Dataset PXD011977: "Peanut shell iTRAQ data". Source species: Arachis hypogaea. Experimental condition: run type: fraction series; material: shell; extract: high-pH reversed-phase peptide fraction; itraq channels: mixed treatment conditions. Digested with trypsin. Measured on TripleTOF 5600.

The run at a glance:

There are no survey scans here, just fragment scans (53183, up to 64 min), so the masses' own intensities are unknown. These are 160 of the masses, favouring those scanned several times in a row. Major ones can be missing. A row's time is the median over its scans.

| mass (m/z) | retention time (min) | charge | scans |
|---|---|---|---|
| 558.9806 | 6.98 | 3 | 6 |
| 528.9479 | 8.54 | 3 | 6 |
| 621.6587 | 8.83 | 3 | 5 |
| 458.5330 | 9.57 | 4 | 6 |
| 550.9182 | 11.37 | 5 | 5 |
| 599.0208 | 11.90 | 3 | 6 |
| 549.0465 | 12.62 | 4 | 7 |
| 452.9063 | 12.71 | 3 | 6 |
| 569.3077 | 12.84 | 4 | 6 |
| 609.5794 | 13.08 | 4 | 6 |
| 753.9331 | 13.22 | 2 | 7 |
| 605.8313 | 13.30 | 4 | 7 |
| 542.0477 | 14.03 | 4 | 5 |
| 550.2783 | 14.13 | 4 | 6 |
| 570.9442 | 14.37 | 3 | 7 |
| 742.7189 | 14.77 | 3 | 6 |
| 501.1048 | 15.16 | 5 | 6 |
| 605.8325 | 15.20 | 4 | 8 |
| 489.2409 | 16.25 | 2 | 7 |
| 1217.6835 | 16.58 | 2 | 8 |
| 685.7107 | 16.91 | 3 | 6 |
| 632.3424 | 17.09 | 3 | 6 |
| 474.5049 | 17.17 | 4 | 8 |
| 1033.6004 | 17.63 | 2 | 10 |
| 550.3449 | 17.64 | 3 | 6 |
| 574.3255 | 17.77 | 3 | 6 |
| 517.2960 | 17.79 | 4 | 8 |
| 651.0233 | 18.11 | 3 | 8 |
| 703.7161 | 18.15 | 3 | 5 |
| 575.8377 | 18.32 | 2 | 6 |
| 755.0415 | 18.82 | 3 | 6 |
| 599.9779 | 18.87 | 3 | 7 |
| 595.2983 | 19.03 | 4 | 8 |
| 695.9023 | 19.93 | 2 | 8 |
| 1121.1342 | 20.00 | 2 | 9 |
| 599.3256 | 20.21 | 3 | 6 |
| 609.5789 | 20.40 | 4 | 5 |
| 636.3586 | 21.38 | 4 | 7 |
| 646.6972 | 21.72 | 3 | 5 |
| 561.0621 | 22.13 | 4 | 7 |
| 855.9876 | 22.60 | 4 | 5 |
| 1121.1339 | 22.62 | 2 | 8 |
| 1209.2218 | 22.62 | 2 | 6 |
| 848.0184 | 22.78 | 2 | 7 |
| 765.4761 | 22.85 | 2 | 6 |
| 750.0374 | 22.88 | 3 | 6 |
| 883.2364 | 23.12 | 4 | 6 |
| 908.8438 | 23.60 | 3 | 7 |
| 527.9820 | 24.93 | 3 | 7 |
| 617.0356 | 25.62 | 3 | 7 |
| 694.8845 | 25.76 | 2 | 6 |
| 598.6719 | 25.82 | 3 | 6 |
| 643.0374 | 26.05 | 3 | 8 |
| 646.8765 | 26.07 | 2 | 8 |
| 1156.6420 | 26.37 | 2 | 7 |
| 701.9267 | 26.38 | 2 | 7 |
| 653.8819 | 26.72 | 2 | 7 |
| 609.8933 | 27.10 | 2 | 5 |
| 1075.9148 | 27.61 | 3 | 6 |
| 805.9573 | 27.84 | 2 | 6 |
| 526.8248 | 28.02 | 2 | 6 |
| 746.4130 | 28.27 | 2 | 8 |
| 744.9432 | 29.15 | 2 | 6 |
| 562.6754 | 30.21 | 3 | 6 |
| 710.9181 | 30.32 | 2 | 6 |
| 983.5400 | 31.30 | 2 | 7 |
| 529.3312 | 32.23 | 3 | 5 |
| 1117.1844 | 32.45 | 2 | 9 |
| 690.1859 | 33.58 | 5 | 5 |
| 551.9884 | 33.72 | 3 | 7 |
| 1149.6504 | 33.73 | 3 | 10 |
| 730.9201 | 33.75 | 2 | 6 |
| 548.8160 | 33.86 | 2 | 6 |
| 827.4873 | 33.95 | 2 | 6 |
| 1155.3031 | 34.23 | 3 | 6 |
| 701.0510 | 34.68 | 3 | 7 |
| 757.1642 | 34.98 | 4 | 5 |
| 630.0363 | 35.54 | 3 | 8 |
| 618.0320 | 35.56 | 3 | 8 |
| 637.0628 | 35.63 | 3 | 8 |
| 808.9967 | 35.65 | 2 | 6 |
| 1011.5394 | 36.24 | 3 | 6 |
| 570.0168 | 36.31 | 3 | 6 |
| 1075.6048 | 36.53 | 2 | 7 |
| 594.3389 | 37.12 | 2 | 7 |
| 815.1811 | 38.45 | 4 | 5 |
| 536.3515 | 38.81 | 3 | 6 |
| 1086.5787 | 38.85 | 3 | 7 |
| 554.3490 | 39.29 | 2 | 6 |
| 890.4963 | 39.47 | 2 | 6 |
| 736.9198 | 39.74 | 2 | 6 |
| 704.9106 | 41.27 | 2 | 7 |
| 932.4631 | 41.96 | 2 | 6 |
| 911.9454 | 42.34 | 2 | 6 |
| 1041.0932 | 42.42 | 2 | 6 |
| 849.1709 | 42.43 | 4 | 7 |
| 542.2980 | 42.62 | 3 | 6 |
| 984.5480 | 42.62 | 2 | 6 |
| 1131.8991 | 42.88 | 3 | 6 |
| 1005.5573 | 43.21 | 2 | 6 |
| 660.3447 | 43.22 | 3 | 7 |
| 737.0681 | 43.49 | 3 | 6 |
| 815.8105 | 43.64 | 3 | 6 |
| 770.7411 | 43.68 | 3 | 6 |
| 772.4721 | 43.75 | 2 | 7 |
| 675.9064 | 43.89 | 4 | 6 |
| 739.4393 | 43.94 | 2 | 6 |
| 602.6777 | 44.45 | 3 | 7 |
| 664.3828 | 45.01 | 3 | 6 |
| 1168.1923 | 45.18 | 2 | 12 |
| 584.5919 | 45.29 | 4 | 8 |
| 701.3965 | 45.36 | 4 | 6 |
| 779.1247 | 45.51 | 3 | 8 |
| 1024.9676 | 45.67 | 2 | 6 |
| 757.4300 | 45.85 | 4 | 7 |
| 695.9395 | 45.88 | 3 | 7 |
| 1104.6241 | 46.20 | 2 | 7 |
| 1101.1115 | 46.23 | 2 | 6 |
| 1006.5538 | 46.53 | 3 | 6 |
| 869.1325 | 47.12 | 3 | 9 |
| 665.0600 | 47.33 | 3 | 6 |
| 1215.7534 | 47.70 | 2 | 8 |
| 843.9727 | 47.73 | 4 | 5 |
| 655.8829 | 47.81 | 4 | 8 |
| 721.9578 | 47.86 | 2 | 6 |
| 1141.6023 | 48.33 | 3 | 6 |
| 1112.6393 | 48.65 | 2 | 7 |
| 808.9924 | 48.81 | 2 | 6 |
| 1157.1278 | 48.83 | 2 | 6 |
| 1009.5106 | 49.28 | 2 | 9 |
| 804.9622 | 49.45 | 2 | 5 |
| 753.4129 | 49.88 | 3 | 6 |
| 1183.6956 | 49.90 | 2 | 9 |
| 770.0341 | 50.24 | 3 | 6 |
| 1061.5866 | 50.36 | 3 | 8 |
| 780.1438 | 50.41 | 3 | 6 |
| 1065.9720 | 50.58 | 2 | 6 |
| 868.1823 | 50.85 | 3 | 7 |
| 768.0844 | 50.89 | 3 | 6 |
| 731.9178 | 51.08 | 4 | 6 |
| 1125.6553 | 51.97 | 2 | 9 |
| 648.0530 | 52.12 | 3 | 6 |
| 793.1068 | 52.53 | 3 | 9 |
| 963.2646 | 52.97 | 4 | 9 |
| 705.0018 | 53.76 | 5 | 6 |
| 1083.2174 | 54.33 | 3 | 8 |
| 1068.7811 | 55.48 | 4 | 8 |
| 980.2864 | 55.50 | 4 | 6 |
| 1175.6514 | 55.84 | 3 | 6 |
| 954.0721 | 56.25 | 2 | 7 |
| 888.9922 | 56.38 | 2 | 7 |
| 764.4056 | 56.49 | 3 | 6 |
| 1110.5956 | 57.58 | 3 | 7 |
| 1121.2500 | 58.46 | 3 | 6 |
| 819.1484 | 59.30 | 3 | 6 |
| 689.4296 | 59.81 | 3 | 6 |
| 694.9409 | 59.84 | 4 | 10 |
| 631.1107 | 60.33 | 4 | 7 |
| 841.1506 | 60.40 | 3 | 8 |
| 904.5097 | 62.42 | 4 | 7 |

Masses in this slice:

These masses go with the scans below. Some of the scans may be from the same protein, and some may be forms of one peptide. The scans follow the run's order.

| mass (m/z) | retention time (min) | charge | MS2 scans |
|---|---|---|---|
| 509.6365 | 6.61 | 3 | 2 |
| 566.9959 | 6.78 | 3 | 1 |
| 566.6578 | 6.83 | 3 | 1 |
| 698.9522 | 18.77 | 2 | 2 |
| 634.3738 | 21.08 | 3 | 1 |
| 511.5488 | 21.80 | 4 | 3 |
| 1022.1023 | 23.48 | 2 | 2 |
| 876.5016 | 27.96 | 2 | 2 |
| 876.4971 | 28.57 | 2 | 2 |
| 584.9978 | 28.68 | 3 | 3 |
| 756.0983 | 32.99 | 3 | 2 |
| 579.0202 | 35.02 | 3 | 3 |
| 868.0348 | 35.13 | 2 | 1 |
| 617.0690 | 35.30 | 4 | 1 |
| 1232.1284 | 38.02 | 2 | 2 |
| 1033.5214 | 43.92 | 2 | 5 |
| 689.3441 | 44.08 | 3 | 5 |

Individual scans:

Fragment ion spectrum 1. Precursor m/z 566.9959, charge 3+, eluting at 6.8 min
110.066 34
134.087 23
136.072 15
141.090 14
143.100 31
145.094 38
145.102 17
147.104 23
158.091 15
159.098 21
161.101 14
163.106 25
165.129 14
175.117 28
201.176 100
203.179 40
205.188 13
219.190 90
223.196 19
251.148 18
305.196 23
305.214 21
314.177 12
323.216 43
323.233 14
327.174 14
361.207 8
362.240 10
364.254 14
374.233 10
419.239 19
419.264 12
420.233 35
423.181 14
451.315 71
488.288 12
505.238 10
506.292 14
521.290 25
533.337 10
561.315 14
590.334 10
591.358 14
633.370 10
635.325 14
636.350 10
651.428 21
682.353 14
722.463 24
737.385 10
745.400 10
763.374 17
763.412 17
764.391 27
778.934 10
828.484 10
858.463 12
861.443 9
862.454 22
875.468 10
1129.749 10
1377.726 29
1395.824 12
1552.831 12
Call: [iTRAQ8plex]-NSEQVNASIK[iTRAQ8plex] with an M+1 precursor, tentative; else [iTRAQ8plex]-NSEQVN[Deamidated]ASIK[iTRAQ8plex], tentative
Deamidation and a 13C precursor both add about 1 Da.
Fragment ions (best match): 451.315 = y1; 722.463 = y4; 862.454 = b5; 651.428 = y3; 763.374 = b4; 506.292 = b2; 635.325 = b3; 419.264 = b1

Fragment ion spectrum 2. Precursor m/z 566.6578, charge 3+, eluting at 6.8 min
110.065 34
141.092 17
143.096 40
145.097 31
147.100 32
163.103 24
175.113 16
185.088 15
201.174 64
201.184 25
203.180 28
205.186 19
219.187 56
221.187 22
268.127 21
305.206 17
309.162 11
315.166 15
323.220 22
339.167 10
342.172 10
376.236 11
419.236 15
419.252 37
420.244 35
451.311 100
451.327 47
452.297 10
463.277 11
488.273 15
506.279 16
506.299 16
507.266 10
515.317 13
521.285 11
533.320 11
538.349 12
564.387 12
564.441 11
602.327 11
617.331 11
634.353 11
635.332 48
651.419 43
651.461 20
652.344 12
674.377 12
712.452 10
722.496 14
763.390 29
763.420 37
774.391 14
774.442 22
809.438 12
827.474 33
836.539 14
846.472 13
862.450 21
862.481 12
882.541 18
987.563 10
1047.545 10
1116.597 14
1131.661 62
Call: [iTRAQ8plex]-NSEQVNASIK[iTRAQ8plex], firm
Fragment ions: 451.311 = y1; 635.332 = b3; 651.419 = y3; 419.252 = b1; 763.390 = b4; 862.450 = b5; 506.279 = b2; 488.273 = b2-H2O; 564.387 = y2; 617.331 = b3-H2O; 1047.545 = b7

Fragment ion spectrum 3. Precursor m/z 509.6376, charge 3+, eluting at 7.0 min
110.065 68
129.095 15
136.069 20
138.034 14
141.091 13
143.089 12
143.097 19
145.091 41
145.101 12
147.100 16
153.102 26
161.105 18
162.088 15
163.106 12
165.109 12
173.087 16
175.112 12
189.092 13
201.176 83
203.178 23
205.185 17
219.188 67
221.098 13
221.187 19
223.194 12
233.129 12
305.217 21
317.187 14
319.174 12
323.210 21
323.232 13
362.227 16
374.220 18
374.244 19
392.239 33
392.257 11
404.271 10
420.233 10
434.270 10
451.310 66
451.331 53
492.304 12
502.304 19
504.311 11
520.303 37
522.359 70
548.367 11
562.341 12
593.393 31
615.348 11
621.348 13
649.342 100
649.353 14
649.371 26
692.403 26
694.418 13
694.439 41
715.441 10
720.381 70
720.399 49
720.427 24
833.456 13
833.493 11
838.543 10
Call: [iTRAQ8plex]-SQEAITAAK[iTRAQ8plex], firm
Fragment ions: 649.342 = b3; 720.381 = b4; 522.359 = y2; 451.310 = y1; 694.439 = y4; 520.303 = b2; 392.239 = b1; 593.393 = y3; 833.456 = b5; 621.348 = a3; 492.304 = a2; 504.311 = y7++; 404.271 = y5++

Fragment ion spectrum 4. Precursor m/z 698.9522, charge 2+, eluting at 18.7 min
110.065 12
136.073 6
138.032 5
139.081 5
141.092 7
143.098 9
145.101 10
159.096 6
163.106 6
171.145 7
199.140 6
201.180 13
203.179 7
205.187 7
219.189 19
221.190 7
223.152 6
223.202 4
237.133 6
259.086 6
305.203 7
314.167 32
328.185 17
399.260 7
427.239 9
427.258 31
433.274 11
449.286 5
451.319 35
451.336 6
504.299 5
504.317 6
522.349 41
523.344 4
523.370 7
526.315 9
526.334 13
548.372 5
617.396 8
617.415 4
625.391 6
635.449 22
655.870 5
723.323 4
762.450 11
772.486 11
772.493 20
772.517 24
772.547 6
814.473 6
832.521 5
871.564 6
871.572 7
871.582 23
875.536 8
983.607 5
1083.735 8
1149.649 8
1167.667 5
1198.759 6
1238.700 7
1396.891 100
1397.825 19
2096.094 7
Call: VVDLVVHIAK[iTRAQ8plex], firm
Fragment ions: 522.349 = y2; 451.319 = y1; 314.167 = b3; 427.258 = b4; 635.449 = y3; 772.493 = y4; 328.185 = int. VDL; 762.450 = b7; 526.315 = b5; 875.536 = b8; 1083.735 = y7; 399.260 = a4; 199.140 = b2; 1198.759 = y8; 625.391 = b6; 871.564 = y5; 449.286 = int. LVVH

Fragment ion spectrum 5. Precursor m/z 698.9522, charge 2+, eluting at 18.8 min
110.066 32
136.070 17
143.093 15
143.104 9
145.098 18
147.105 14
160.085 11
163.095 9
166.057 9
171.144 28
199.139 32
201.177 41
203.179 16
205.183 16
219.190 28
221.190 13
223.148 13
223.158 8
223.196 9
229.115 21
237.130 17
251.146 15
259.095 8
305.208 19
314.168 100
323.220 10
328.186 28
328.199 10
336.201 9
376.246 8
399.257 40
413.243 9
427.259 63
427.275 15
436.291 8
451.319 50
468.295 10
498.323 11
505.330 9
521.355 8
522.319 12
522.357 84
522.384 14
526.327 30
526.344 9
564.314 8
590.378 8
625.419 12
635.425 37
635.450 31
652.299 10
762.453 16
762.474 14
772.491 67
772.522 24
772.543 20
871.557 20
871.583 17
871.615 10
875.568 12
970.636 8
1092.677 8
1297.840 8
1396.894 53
Same precursor as scan 4 and at about the same time. Shared peaks include scan 4's b4, b5, b7, y1, y2, y3, y4 and y5.
Call: VVDLVVHIAK[iTRAQ8plex], firm
Fragment ions: 314.168 = b3; 522.357 = y2; 772.491 = y4; 427.259 = b4; 1396.894 = parent; 451.319 = y1; 635.450 = y3; 526.327 = b5; 328.186 = int. VDL; 871.557 = y5; 762.453 = b7; 336.201 = int. VVH; 505.330 = y2-NH3; 970.636 = y6; 436.291 = y5++; 1297.840 = y9

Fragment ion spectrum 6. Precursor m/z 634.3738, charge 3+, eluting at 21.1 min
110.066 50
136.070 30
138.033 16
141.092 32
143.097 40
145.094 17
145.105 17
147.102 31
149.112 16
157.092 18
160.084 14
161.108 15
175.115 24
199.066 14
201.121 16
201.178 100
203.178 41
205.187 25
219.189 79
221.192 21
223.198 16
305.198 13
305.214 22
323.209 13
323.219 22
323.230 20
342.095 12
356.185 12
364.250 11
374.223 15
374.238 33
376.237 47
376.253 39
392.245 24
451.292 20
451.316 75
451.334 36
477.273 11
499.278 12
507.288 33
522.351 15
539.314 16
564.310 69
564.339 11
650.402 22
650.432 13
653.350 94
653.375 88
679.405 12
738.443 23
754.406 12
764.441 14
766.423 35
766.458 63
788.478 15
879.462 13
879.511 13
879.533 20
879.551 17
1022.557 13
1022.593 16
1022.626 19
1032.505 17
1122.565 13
Call: [iTRAQ8plex]-SFNIIPSSTGAAK[iTRAQ8plex], firm
Fragment ions: 653.350 = b3; 451.316 = y1; 376.237 = y5++; 392.245 = b1; 305.214 = cleaved tag; 650.402 = y4; 879.533 = b5; 1022.593 = y8; 539.314 = b2; 522.351 = y2; 364.250 = a1

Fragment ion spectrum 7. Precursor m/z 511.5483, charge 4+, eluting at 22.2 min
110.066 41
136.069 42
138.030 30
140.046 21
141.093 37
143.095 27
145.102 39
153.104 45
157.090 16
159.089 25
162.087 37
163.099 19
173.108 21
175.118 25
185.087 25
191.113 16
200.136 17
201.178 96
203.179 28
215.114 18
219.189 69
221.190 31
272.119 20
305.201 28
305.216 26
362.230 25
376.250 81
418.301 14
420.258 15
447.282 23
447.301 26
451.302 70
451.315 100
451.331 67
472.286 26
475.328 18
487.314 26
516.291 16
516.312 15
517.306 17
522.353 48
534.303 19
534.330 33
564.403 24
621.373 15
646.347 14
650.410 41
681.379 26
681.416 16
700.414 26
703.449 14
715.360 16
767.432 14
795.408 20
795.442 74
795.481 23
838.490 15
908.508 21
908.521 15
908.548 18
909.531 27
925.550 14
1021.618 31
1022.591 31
Relative to scan 6, the neutral mass is about 142.06 Da heavier. Recurring here: scan 6's y1, y2, y4 and y8. Shifted by that mass: scan 6's b2 to 681.379 (b4 here), b5 to 1021.618 (b7 here).
Call: [iTRAQ8plex]-AASFNIIPSSTGAAK[iTRAQ8plex], firm
Fragment ions: 451.315 = y1; 376.250 = b1; 795.442 = b5; 522.353 = y2; 650.410 = y4; 534.330 = b3; 1022.591 = y8; 1021.618 = b7; 681.379 = b4; 447.282 = b2; 908.508 = b6; 838.490 = y6; 516.312 = b3-H2O; 767.432 = a5

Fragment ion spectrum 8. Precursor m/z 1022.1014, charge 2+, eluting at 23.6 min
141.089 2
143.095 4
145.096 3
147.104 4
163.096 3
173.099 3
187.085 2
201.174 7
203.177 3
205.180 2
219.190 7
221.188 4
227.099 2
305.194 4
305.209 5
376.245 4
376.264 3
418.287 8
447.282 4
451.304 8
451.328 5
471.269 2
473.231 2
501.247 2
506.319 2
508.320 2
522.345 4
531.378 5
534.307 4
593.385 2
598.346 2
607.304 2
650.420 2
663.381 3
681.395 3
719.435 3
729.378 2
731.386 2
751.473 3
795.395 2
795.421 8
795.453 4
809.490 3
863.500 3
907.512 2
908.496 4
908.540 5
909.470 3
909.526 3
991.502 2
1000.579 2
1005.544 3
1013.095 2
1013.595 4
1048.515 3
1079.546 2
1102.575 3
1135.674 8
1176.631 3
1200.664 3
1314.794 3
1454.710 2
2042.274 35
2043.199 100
Same neutral mass as scan 7, at another charge. Shared peaks include that scan's b1, b2, b4, b6, y1, y2 and y4.
Call: [iTRAQ8plex]-AASFNIIPSSTGAAK[iTRAQ8plex], firm
Fragment ions: 1135.674 = y9; 795.421 = b5; 451.304 = y1; 305.209 = cleaved tag; 376.245 = b1; 447.282 = b2; 522.345 = y2; 908.496 = b6; 534.307 = b3; 1013.595 = parent-NH3++; 1005.544 = y8-NH3; 681.395 = b4; 663.381 = b4-H2O; 751.473 = y5; 593.385 = y3; 650.420 = y4; 1013.095 = parent-H2O++; 907.512 = y7-H2O; 506.319 = a3

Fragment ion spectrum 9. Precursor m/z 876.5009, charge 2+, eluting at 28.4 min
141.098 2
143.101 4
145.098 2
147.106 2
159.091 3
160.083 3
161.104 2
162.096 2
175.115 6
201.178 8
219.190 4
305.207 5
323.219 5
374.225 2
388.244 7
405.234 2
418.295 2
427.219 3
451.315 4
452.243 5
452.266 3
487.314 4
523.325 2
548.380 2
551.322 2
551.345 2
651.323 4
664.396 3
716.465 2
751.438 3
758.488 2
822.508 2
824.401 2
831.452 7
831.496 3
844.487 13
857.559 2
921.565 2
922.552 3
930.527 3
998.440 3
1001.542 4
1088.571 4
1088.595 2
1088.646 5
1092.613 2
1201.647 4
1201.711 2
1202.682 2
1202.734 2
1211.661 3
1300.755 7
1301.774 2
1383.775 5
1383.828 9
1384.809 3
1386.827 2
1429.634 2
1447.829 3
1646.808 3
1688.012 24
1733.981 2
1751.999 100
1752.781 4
Call: [iTRAQ8plex]-M[Oxidation]VISAVPSIEMVR, good
Fragment ions: 844.487 = parent-CH4SO++; 831.452 = y7; 1300.755 = y12; 452.243 = b1; 1088.571 = y10; 1001.542 = y9; 1201.647 = y11; 664.396 = b3; 751.438 = b4; 551.322 = b2; 405.234 = y3; 523.325 = a2

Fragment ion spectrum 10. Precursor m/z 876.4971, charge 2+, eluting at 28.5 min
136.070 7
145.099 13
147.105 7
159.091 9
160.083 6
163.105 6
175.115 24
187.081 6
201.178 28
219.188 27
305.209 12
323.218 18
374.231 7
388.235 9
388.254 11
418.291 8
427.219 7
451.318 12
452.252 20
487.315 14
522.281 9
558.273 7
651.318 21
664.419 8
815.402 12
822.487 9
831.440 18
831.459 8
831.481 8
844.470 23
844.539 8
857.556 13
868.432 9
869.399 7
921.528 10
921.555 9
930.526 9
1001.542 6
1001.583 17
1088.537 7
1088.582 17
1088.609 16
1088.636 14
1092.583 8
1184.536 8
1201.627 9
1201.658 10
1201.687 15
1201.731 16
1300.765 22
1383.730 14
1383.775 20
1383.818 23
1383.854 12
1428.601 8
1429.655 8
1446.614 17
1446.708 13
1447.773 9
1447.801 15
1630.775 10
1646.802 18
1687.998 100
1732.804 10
The same precursor as scan 9 and at about the same time. Shared peaks include that scan's b1, y7, y9, y10 and y11.
Call: [iTRAQ8plex]-M[Oxidation]VISAVPSIEMVR, good
Fragment ions: 452.252 = b1; 831.440 = y7; 1088.582 = y10; 487.315 = b2-CH4SO; 1201.658 = y11; 921.528 = b6; 930.526 = y8; 1001.542 = y9

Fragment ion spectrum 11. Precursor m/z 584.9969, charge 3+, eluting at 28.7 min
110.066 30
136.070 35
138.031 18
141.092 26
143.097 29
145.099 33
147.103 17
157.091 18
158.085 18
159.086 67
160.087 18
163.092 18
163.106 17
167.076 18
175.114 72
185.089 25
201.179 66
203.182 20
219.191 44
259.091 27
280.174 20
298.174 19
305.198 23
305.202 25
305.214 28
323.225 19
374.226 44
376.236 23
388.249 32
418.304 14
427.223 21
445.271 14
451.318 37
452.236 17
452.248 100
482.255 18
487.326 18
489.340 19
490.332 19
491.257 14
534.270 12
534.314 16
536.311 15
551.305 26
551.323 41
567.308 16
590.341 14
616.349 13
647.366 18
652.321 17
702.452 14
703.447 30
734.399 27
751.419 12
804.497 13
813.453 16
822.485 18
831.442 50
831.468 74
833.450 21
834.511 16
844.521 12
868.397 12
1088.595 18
Call: [iTRAQ8plex]-M[Oxidation]VISAVPSIEMVR with an M+1 precursor, firm
Fragment ions: 452.248 = b1; 831.442 = y7; 551.323 = b2; 305.214 = cleaved tag; 734.399 = y6; 647.366 = y5; 487.326 = b2-CH4SO; 822.485 = b5; 1088.595 = y10; 813.453 = y7-H2O; 751.419 = b4; 534.270 = y4

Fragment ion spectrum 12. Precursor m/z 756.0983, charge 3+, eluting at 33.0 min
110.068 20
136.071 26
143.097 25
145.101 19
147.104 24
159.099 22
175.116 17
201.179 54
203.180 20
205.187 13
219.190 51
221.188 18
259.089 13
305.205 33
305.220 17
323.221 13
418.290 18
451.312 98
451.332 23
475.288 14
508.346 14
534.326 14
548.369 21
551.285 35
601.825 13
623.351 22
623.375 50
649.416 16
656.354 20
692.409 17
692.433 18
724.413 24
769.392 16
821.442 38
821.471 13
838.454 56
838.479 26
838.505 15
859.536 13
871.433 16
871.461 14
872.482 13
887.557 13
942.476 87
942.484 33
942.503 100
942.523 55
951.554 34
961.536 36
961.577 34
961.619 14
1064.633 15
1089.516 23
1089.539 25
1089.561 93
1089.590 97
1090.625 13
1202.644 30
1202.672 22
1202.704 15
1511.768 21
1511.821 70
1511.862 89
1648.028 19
Call: [iTRAQ8plex]-STYGTGAFILLNTGDK[iTRAQ8plex], firm
Fragment ions: 451.312 = y1; 1089.561 = b8; 838.454 = y5; 623.375 = y3; 821.442 = y5-NH3; 951.554 = y6; 942.484 = b7; 1202.644 = b9; 724.413 = y4; 656.354 = b3; 871.433 = b6; 1064.633 = y7; 475.288 = b2-H2O

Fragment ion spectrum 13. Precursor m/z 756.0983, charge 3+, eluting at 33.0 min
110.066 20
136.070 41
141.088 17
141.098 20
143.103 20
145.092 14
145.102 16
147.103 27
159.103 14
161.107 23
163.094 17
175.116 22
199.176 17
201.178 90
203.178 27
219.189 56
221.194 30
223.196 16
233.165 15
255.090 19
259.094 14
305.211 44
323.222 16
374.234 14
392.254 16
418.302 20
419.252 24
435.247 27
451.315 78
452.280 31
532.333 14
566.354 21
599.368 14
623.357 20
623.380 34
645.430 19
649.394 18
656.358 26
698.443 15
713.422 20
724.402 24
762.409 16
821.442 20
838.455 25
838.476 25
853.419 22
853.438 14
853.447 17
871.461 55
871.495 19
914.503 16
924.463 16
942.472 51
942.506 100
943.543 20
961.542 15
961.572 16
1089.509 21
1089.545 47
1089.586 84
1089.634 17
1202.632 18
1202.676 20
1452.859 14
The same precursor as scan 12 and at about the same time. Recurring here: that scan's b3, b7, b8, b9, y1, y4 and y5.
Call: [iTRAQ8plex]-STYGTGAFILLNTGDK[iTRAQ8plex], firm
Fragment ions: 451.315 = y1; 871.461 = b6; 942.472 = b7; 1089.545 = b8; 305.211 = cleaved tag; 656.358 = b3; 838.455 = y5; 724.402 = y4; 566.354 = y2; 821.442 = y5-NH3; 623.357 = y3; 1202.632 = b9; 924.463 = b7-H2O; 1452.859 = y11; 853.438 = b6-H2O

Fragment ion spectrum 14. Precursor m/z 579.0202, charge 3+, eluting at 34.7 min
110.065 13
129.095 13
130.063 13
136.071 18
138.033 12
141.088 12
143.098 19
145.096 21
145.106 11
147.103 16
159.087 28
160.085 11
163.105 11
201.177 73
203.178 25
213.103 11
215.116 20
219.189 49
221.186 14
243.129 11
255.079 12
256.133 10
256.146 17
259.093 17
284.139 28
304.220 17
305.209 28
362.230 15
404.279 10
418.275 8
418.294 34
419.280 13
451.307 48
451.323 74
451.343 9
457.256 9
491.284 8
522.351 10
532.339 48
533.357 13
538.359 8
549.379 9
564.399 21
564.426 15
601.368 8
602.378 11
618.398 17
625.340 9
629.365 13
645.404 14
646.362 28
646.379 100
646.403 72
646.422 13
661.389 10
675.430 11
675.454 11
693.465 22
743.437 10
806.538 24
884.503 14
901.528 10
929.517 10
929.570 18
Call: [iTRAQ8plex]-LNNPWLELK[iTRAQ8plex], firm
Fragment ions: 646.379 = b3; 451.323 = y1; 532.339 = b2; 418.294 = b1; 806.538 = y4; 564.399 = y2; 618.398 = a3; 629.365 = b3-NH3; 675.430 = y3-H2O; 743.437 = b4; 929.517 = b5

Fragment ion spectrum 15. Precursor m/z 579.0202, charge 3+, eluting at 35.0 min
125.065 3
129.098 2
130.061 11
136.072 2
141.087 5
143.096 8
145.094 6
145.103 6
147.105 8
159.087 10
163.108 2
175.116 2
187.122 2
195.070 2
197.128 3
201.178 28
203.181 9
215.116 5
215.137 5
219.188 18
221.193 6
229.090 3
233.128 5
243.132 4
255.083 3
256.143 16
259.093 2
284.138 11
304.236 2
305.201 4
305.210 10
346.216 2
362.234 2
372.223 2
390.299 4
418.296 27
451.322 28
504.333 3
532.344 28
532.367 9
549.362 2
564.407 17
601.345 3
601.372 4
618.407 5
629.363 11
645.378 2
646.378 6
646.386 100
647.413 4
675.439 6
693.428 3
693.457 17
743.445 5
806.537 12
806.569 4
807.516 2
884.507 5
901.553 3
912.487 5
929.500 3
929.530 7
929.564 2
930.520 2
The same precursor as scan 14 and at about the same time. Shared peaks include that scan's b1, b2, b3, b4, b5, y1, y2 and y4.
Call: [iTRAQ8plex]-LNNPWLELK[iTRAQ8plex], firm
Fragment ions: 646.386 = b3; 451.322 = y1; 532.344 = b2; 418.296 = b1; 564.407 = y2; 693.457 = y3; 806.537 = y4; 629.363 = b3-NH3; 929.530 = b5; 675.439 = y3-H2O; 743.445 = b4; 912.487 = b5-NH3; 390.299 = a1

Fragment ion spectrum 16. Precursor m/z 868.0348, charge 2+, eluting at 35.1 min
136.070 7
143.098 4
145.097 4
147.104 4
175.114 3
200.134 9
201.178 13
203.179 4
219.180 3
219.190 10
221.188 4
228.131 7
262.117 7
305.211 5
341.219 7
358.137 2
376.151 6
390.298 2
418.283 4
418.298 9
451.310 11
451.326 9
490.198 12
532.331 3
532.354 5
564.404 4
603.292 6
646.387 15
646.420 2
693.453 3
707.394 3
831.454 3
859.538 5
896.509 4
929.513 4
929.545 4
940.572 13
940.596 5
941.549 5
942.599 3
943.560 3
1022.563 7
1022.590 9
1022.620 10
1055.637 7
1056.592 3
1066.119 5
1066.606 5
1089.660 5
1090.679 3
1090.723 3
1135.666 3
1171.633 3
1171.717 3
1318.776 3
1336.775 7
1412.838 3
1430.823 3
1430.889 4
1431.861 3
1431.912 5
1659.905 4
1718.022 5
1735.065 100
The same neutral mass as scan 14, in a different charge state and at about the same time. Recurring here: scan 14's b1, b2, b3, b5, y1 and y2.
Call: [iTRAQ8plex]-LNNPWLELK[iTRAQ8plex], good
Fragment ions: 646.387 = b3; 418.298 = b1; 451.326 = y1; 1089.660 = y6; 305.211 = cleaved tag; 564.404 = y2; 929.513 = b5; 693.453 = y3; 1171.633 = b7; 532.331 = b2; 390.298 = a1

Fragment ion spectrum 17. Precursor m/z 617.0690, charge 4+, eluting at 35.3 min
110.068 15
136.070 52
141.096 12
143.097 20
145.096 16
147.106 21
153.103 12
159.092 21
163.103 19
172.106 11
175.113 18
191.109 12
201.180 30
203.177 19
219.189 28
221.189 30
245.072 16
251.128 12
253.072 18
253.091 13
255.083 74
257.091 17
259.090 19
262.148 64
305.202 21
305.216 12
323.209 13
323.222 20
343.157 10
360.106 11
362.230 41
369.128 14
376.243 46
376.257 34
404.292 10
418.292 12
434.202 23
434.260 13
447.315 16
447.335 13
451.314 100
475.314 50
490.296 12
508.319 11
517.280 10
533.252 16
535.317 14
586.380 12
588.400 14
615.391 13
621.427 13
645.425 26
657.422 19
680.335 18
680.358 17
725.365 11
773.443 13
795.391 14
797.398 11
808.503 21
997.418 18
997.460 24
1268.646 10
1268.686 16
Call: [iTRAQ8plex]-GILGYTEDDVVSTDFLGDSR with an M+2 precursor, good
Fragment ions: 262.148 = y2; 475.314 = b2; 362.230 = b1; 645.425 = b4; 997.460 = y9; 434.202 = y4; 808.503 = b5; 447.315 = a2; 588.400 = b3; 360.106 = int. EDD; 1268.646 = b9

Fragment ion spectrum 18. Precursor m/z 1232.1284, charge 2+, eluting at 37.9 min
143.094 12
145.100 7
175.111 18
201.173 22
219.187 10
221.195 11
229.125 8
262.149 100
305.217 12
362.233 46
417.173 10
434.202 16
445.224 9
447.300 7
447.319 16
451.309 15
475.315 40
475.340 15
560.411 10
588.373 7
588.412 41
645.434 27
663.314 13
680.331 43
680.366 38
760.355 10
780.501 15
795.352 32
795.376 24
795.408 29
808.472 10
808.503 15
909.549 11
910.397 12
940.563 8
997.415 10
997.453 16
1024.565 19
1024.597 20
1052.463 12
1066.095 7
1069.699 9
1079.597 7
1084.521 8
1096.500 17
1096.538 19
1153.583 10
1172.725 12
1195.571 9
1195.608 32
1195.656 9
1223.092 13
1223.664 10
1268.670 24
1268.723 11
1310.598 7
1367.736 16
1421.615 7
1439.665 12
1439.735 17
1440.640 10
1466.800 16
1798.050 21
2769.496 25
Call: [iTRAQ8plex]-GILGYTEDDVVSTDFLGDSR, good; else [iTRAQ8plex]-GILGYTDEDVVSTDFLGDSR, speculative
The peaks leave doubt about the order of one residue pair.
Fragment ions (best match): 262.149 = y2; 362.233 = b1; 588.412 = b3; 475.315 = b2; 1195.608 = y11; 645.434 = b4; 1096.538 = y10; 447.319 = a2; 434.202 = y4; 997.453 = y9; 1223.092 = parent-H2O++; 909.549 = b6; 808.472 = b5; 1153.583 = b8; 417.173 = y4-NH3; 560.411 = a3; 1310.598 = y12

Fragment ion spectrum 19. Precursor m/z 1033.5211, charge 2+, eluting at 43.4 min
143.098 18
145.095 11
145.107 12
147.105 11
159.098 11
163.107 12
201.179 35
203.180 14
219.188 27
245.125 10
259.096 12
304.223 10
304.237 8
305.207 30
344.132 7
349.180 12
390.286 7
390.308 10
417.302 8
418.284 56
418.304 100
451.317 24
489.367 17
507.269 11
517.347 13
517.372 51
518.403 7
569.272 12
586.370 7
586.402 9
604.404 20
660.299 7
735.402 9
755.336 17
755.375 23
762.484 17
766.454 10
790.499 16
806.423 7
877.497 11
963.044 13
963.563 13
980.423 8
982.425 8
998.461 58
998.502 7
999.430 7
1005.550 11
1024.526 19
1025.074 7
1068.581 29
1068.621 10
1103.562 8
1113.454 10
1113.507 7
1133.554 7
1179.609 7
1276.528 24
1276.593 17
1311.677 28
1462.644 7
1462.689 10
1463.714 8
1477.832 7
Call: [iTRAQ8plex]-LVSWYDNEWGYSSR, firm
Fragment ions: 418.304 = b1; 998.461 = y8; 517.372 = b2; 1068.581 = b6; 1311.677 = b8; 1276.528 = y10; 604.404 = b3; 755.336 = y6; 762.484 = a4; 489.367 = a2; 790.499 = b4; 569.272 = y5; 349.180 = y3; 390.308 = a1; 1113.454 = y9; 245.125 = y2-NH3; 586.402 = b3-H2O; 980.423 = y8-H2O; 1462.644 = y11

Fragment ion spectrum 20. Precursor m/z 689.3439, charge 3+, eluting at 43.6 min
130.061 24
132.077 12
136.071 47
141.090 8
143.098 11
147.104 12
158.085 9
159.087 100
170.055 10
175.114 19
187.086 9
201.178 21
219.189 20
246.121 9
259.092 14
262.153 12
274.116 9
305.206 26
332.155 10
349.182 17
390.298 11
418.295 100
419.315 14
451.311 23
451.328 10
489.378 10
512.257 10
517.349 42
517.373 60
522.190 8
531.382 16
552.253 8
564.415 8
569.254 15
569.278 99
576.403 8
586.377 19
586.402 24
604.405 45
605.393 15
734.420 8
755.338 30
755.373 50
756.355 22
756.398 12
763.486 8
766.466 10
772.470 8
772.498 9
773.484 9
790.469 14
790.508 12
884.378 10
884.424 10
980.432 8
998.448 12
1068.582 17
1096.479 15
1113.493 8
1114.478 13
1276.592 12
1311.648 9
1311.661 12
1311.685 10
The same neutral mass as scan 19, in a different charge state and at about the same time. The peaks in common include that scan's b1, b2, b3, b6, y3, y5, y6 and y8.
Call: [iTRAQ8plex]-LVSWYDNEWGYSSR, firm
Fragment ions: 418.295 = b1; 569.278 = y5; 517.373 = b2; 604.405 = b3; 755.338 = y6; 586.377 = b3-H2O; 349.182 = y3; 1068.582 = b6; 790.469 = b4; 998.448 = y8; 262.153 = y2; 390.298 = a1; 332.155 = y3-NH3; 884.378 = y7; 489.378 = a2; 1311.648 = b8; 980.432 = y8-H2O; 772.470 = b4-H2O; 576.403 = a3

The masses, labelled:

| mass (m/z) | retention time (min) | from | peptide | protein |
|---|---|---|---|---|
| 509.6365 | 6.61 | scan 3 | [iTRAQ8plex]-SQEAITAAK[iTRAQ8plex] | glutamate-1-semialdehyde 2,1-aminomutase (A0A445E3R9) |
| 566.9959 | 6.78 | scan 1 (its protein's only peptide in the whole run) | [iTRAQ8plex]-NSEQVNASIK[iTRAQ8plex] with an M+1 precursor (uncertain) | a variant or close relative of SLH domain-containing protein (A0A444YXI4) (rests on one peptide) |
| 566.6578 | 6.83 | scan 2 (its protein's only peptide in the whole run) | [iTRAQ8plex]-NSEQVNASIK[iTRAQ8plex] | a variant or close relative of SLH domain-containing protein (A0A444YXI4) (rests on one peptide) |
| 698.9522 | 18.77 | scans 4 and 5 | VVDLVVHIAK[iTRAQ8plex] | Glyceraldehyde-3-phosphate dehydrogenase (A0A444XWG6) |
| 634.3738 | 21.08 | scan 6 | [iTRAQ8plex]-SFNIIPSSTGAAK[iTRAQ8plex] | Glyceraldehyde-3-phosphate dehydrogenase (A0A444XWG6) |
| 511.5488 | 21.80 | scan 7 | [iTRAQ8plex]-AASFNIIPSSTGAAK[iTRAQ8plex] | Glyceraldehyde-3-phosphate dehydrogenase (A0A444XWG6) |
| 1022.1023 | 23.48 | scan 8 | [iTRAQ8plex]-AASFNIIPSSTGAAK[iTRAQ8plex] | Glyceraldehyde-3-phosphate dehydrogenase (A0A444XWG6) |
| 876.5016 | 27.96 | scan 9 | [iTRAQ8plex]-M[Oxidation]VISAVPSIEMVR | glutamate-1-semialdehyde 2,1-aminomutase (A0A445E3R9) |
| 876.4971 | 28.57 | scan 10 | [iTRAQ8plex]-M[Oxidation]VISAVPSIEMVR | glutamate-1-semialdehyde 2,1-aminomutase (A0A445E3R9) |
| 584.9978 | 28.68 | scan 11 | [iTRAQ8plex]-M[Oxidation]VISAVPSIEMVR with an M+1 precursor | glutamate-1-semialdehyde 2,1-aminomutase (A0A445E3R9) |
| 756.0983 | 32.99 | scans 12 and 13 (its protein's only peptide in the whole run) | [iTRAQ8plex]-STYGTGAFILLNTGDK[iTRAQ8plex] | glycerol kinase (A0A444XFP2) (rests on one peptide) |
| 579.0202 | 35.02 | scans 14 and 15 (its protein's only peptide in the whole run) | [iTRAQ8plex]-LNNPWLELK[iTRAQ8plex] | NEDD8-activating enzyme E1 regulatory subunit (A0A445A5W6) (rests on one peptide) |
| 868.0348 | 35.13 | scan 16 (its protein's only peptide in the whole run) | [iTRAQ8plex]-LNNPWLELK[iTRAQ8plex] | NEDD8-activating enzyme E1 regulatory subunit (A0A445A5W6) (rests on one peptide) |
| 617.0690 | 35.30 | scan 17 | [iTRAQ8plex]-GILGYTEDDVVSTDFLGDSR with an M+2 precursor | a variant or close relative of Glyceraldehyde-3-phosphate dehydrogenase (A0A444XWG6) |
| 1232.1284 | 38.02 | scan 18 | [iTRAQ8plex]-GILGYTEDDVVSTDFLGDSR | a variant or close relative of Glyceraldehyde-3-phosphate dehydrogenase (A0A444XWG6) |
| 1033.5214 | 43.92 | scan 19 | [iTRAQ8plex]-LVSWYDNEWGYSSR | a variant or close relative of Glyceraldehyde-3-phosphate dehydrogenase (A0A444XWG6) |
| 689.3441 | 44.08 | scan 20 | [iTRAQ8plex]-LVSWYDNEWGYSSR | a variant or close relative of Glyceraldehyde-3-phosphate dehydrogenase (A0A444XWG6) |

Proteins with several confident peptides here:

- Scans 3, 9, 10 and 11: 2 peptides of glutamate-1-semialdehyde 2,1-aminomutase (Ahy_A03g016588, A0A445E3R9). These scans cover residues 47-55 and 141-153 of its 468 residues.
- Scans 4, 5, 6, 7, 8, 17, 18, 19 and 20: 5 peptides of Glyceraldehyde-3-phosphate dehydrogenase (Ahy_B08g088981, A0A444XWG6) or of its close relatives.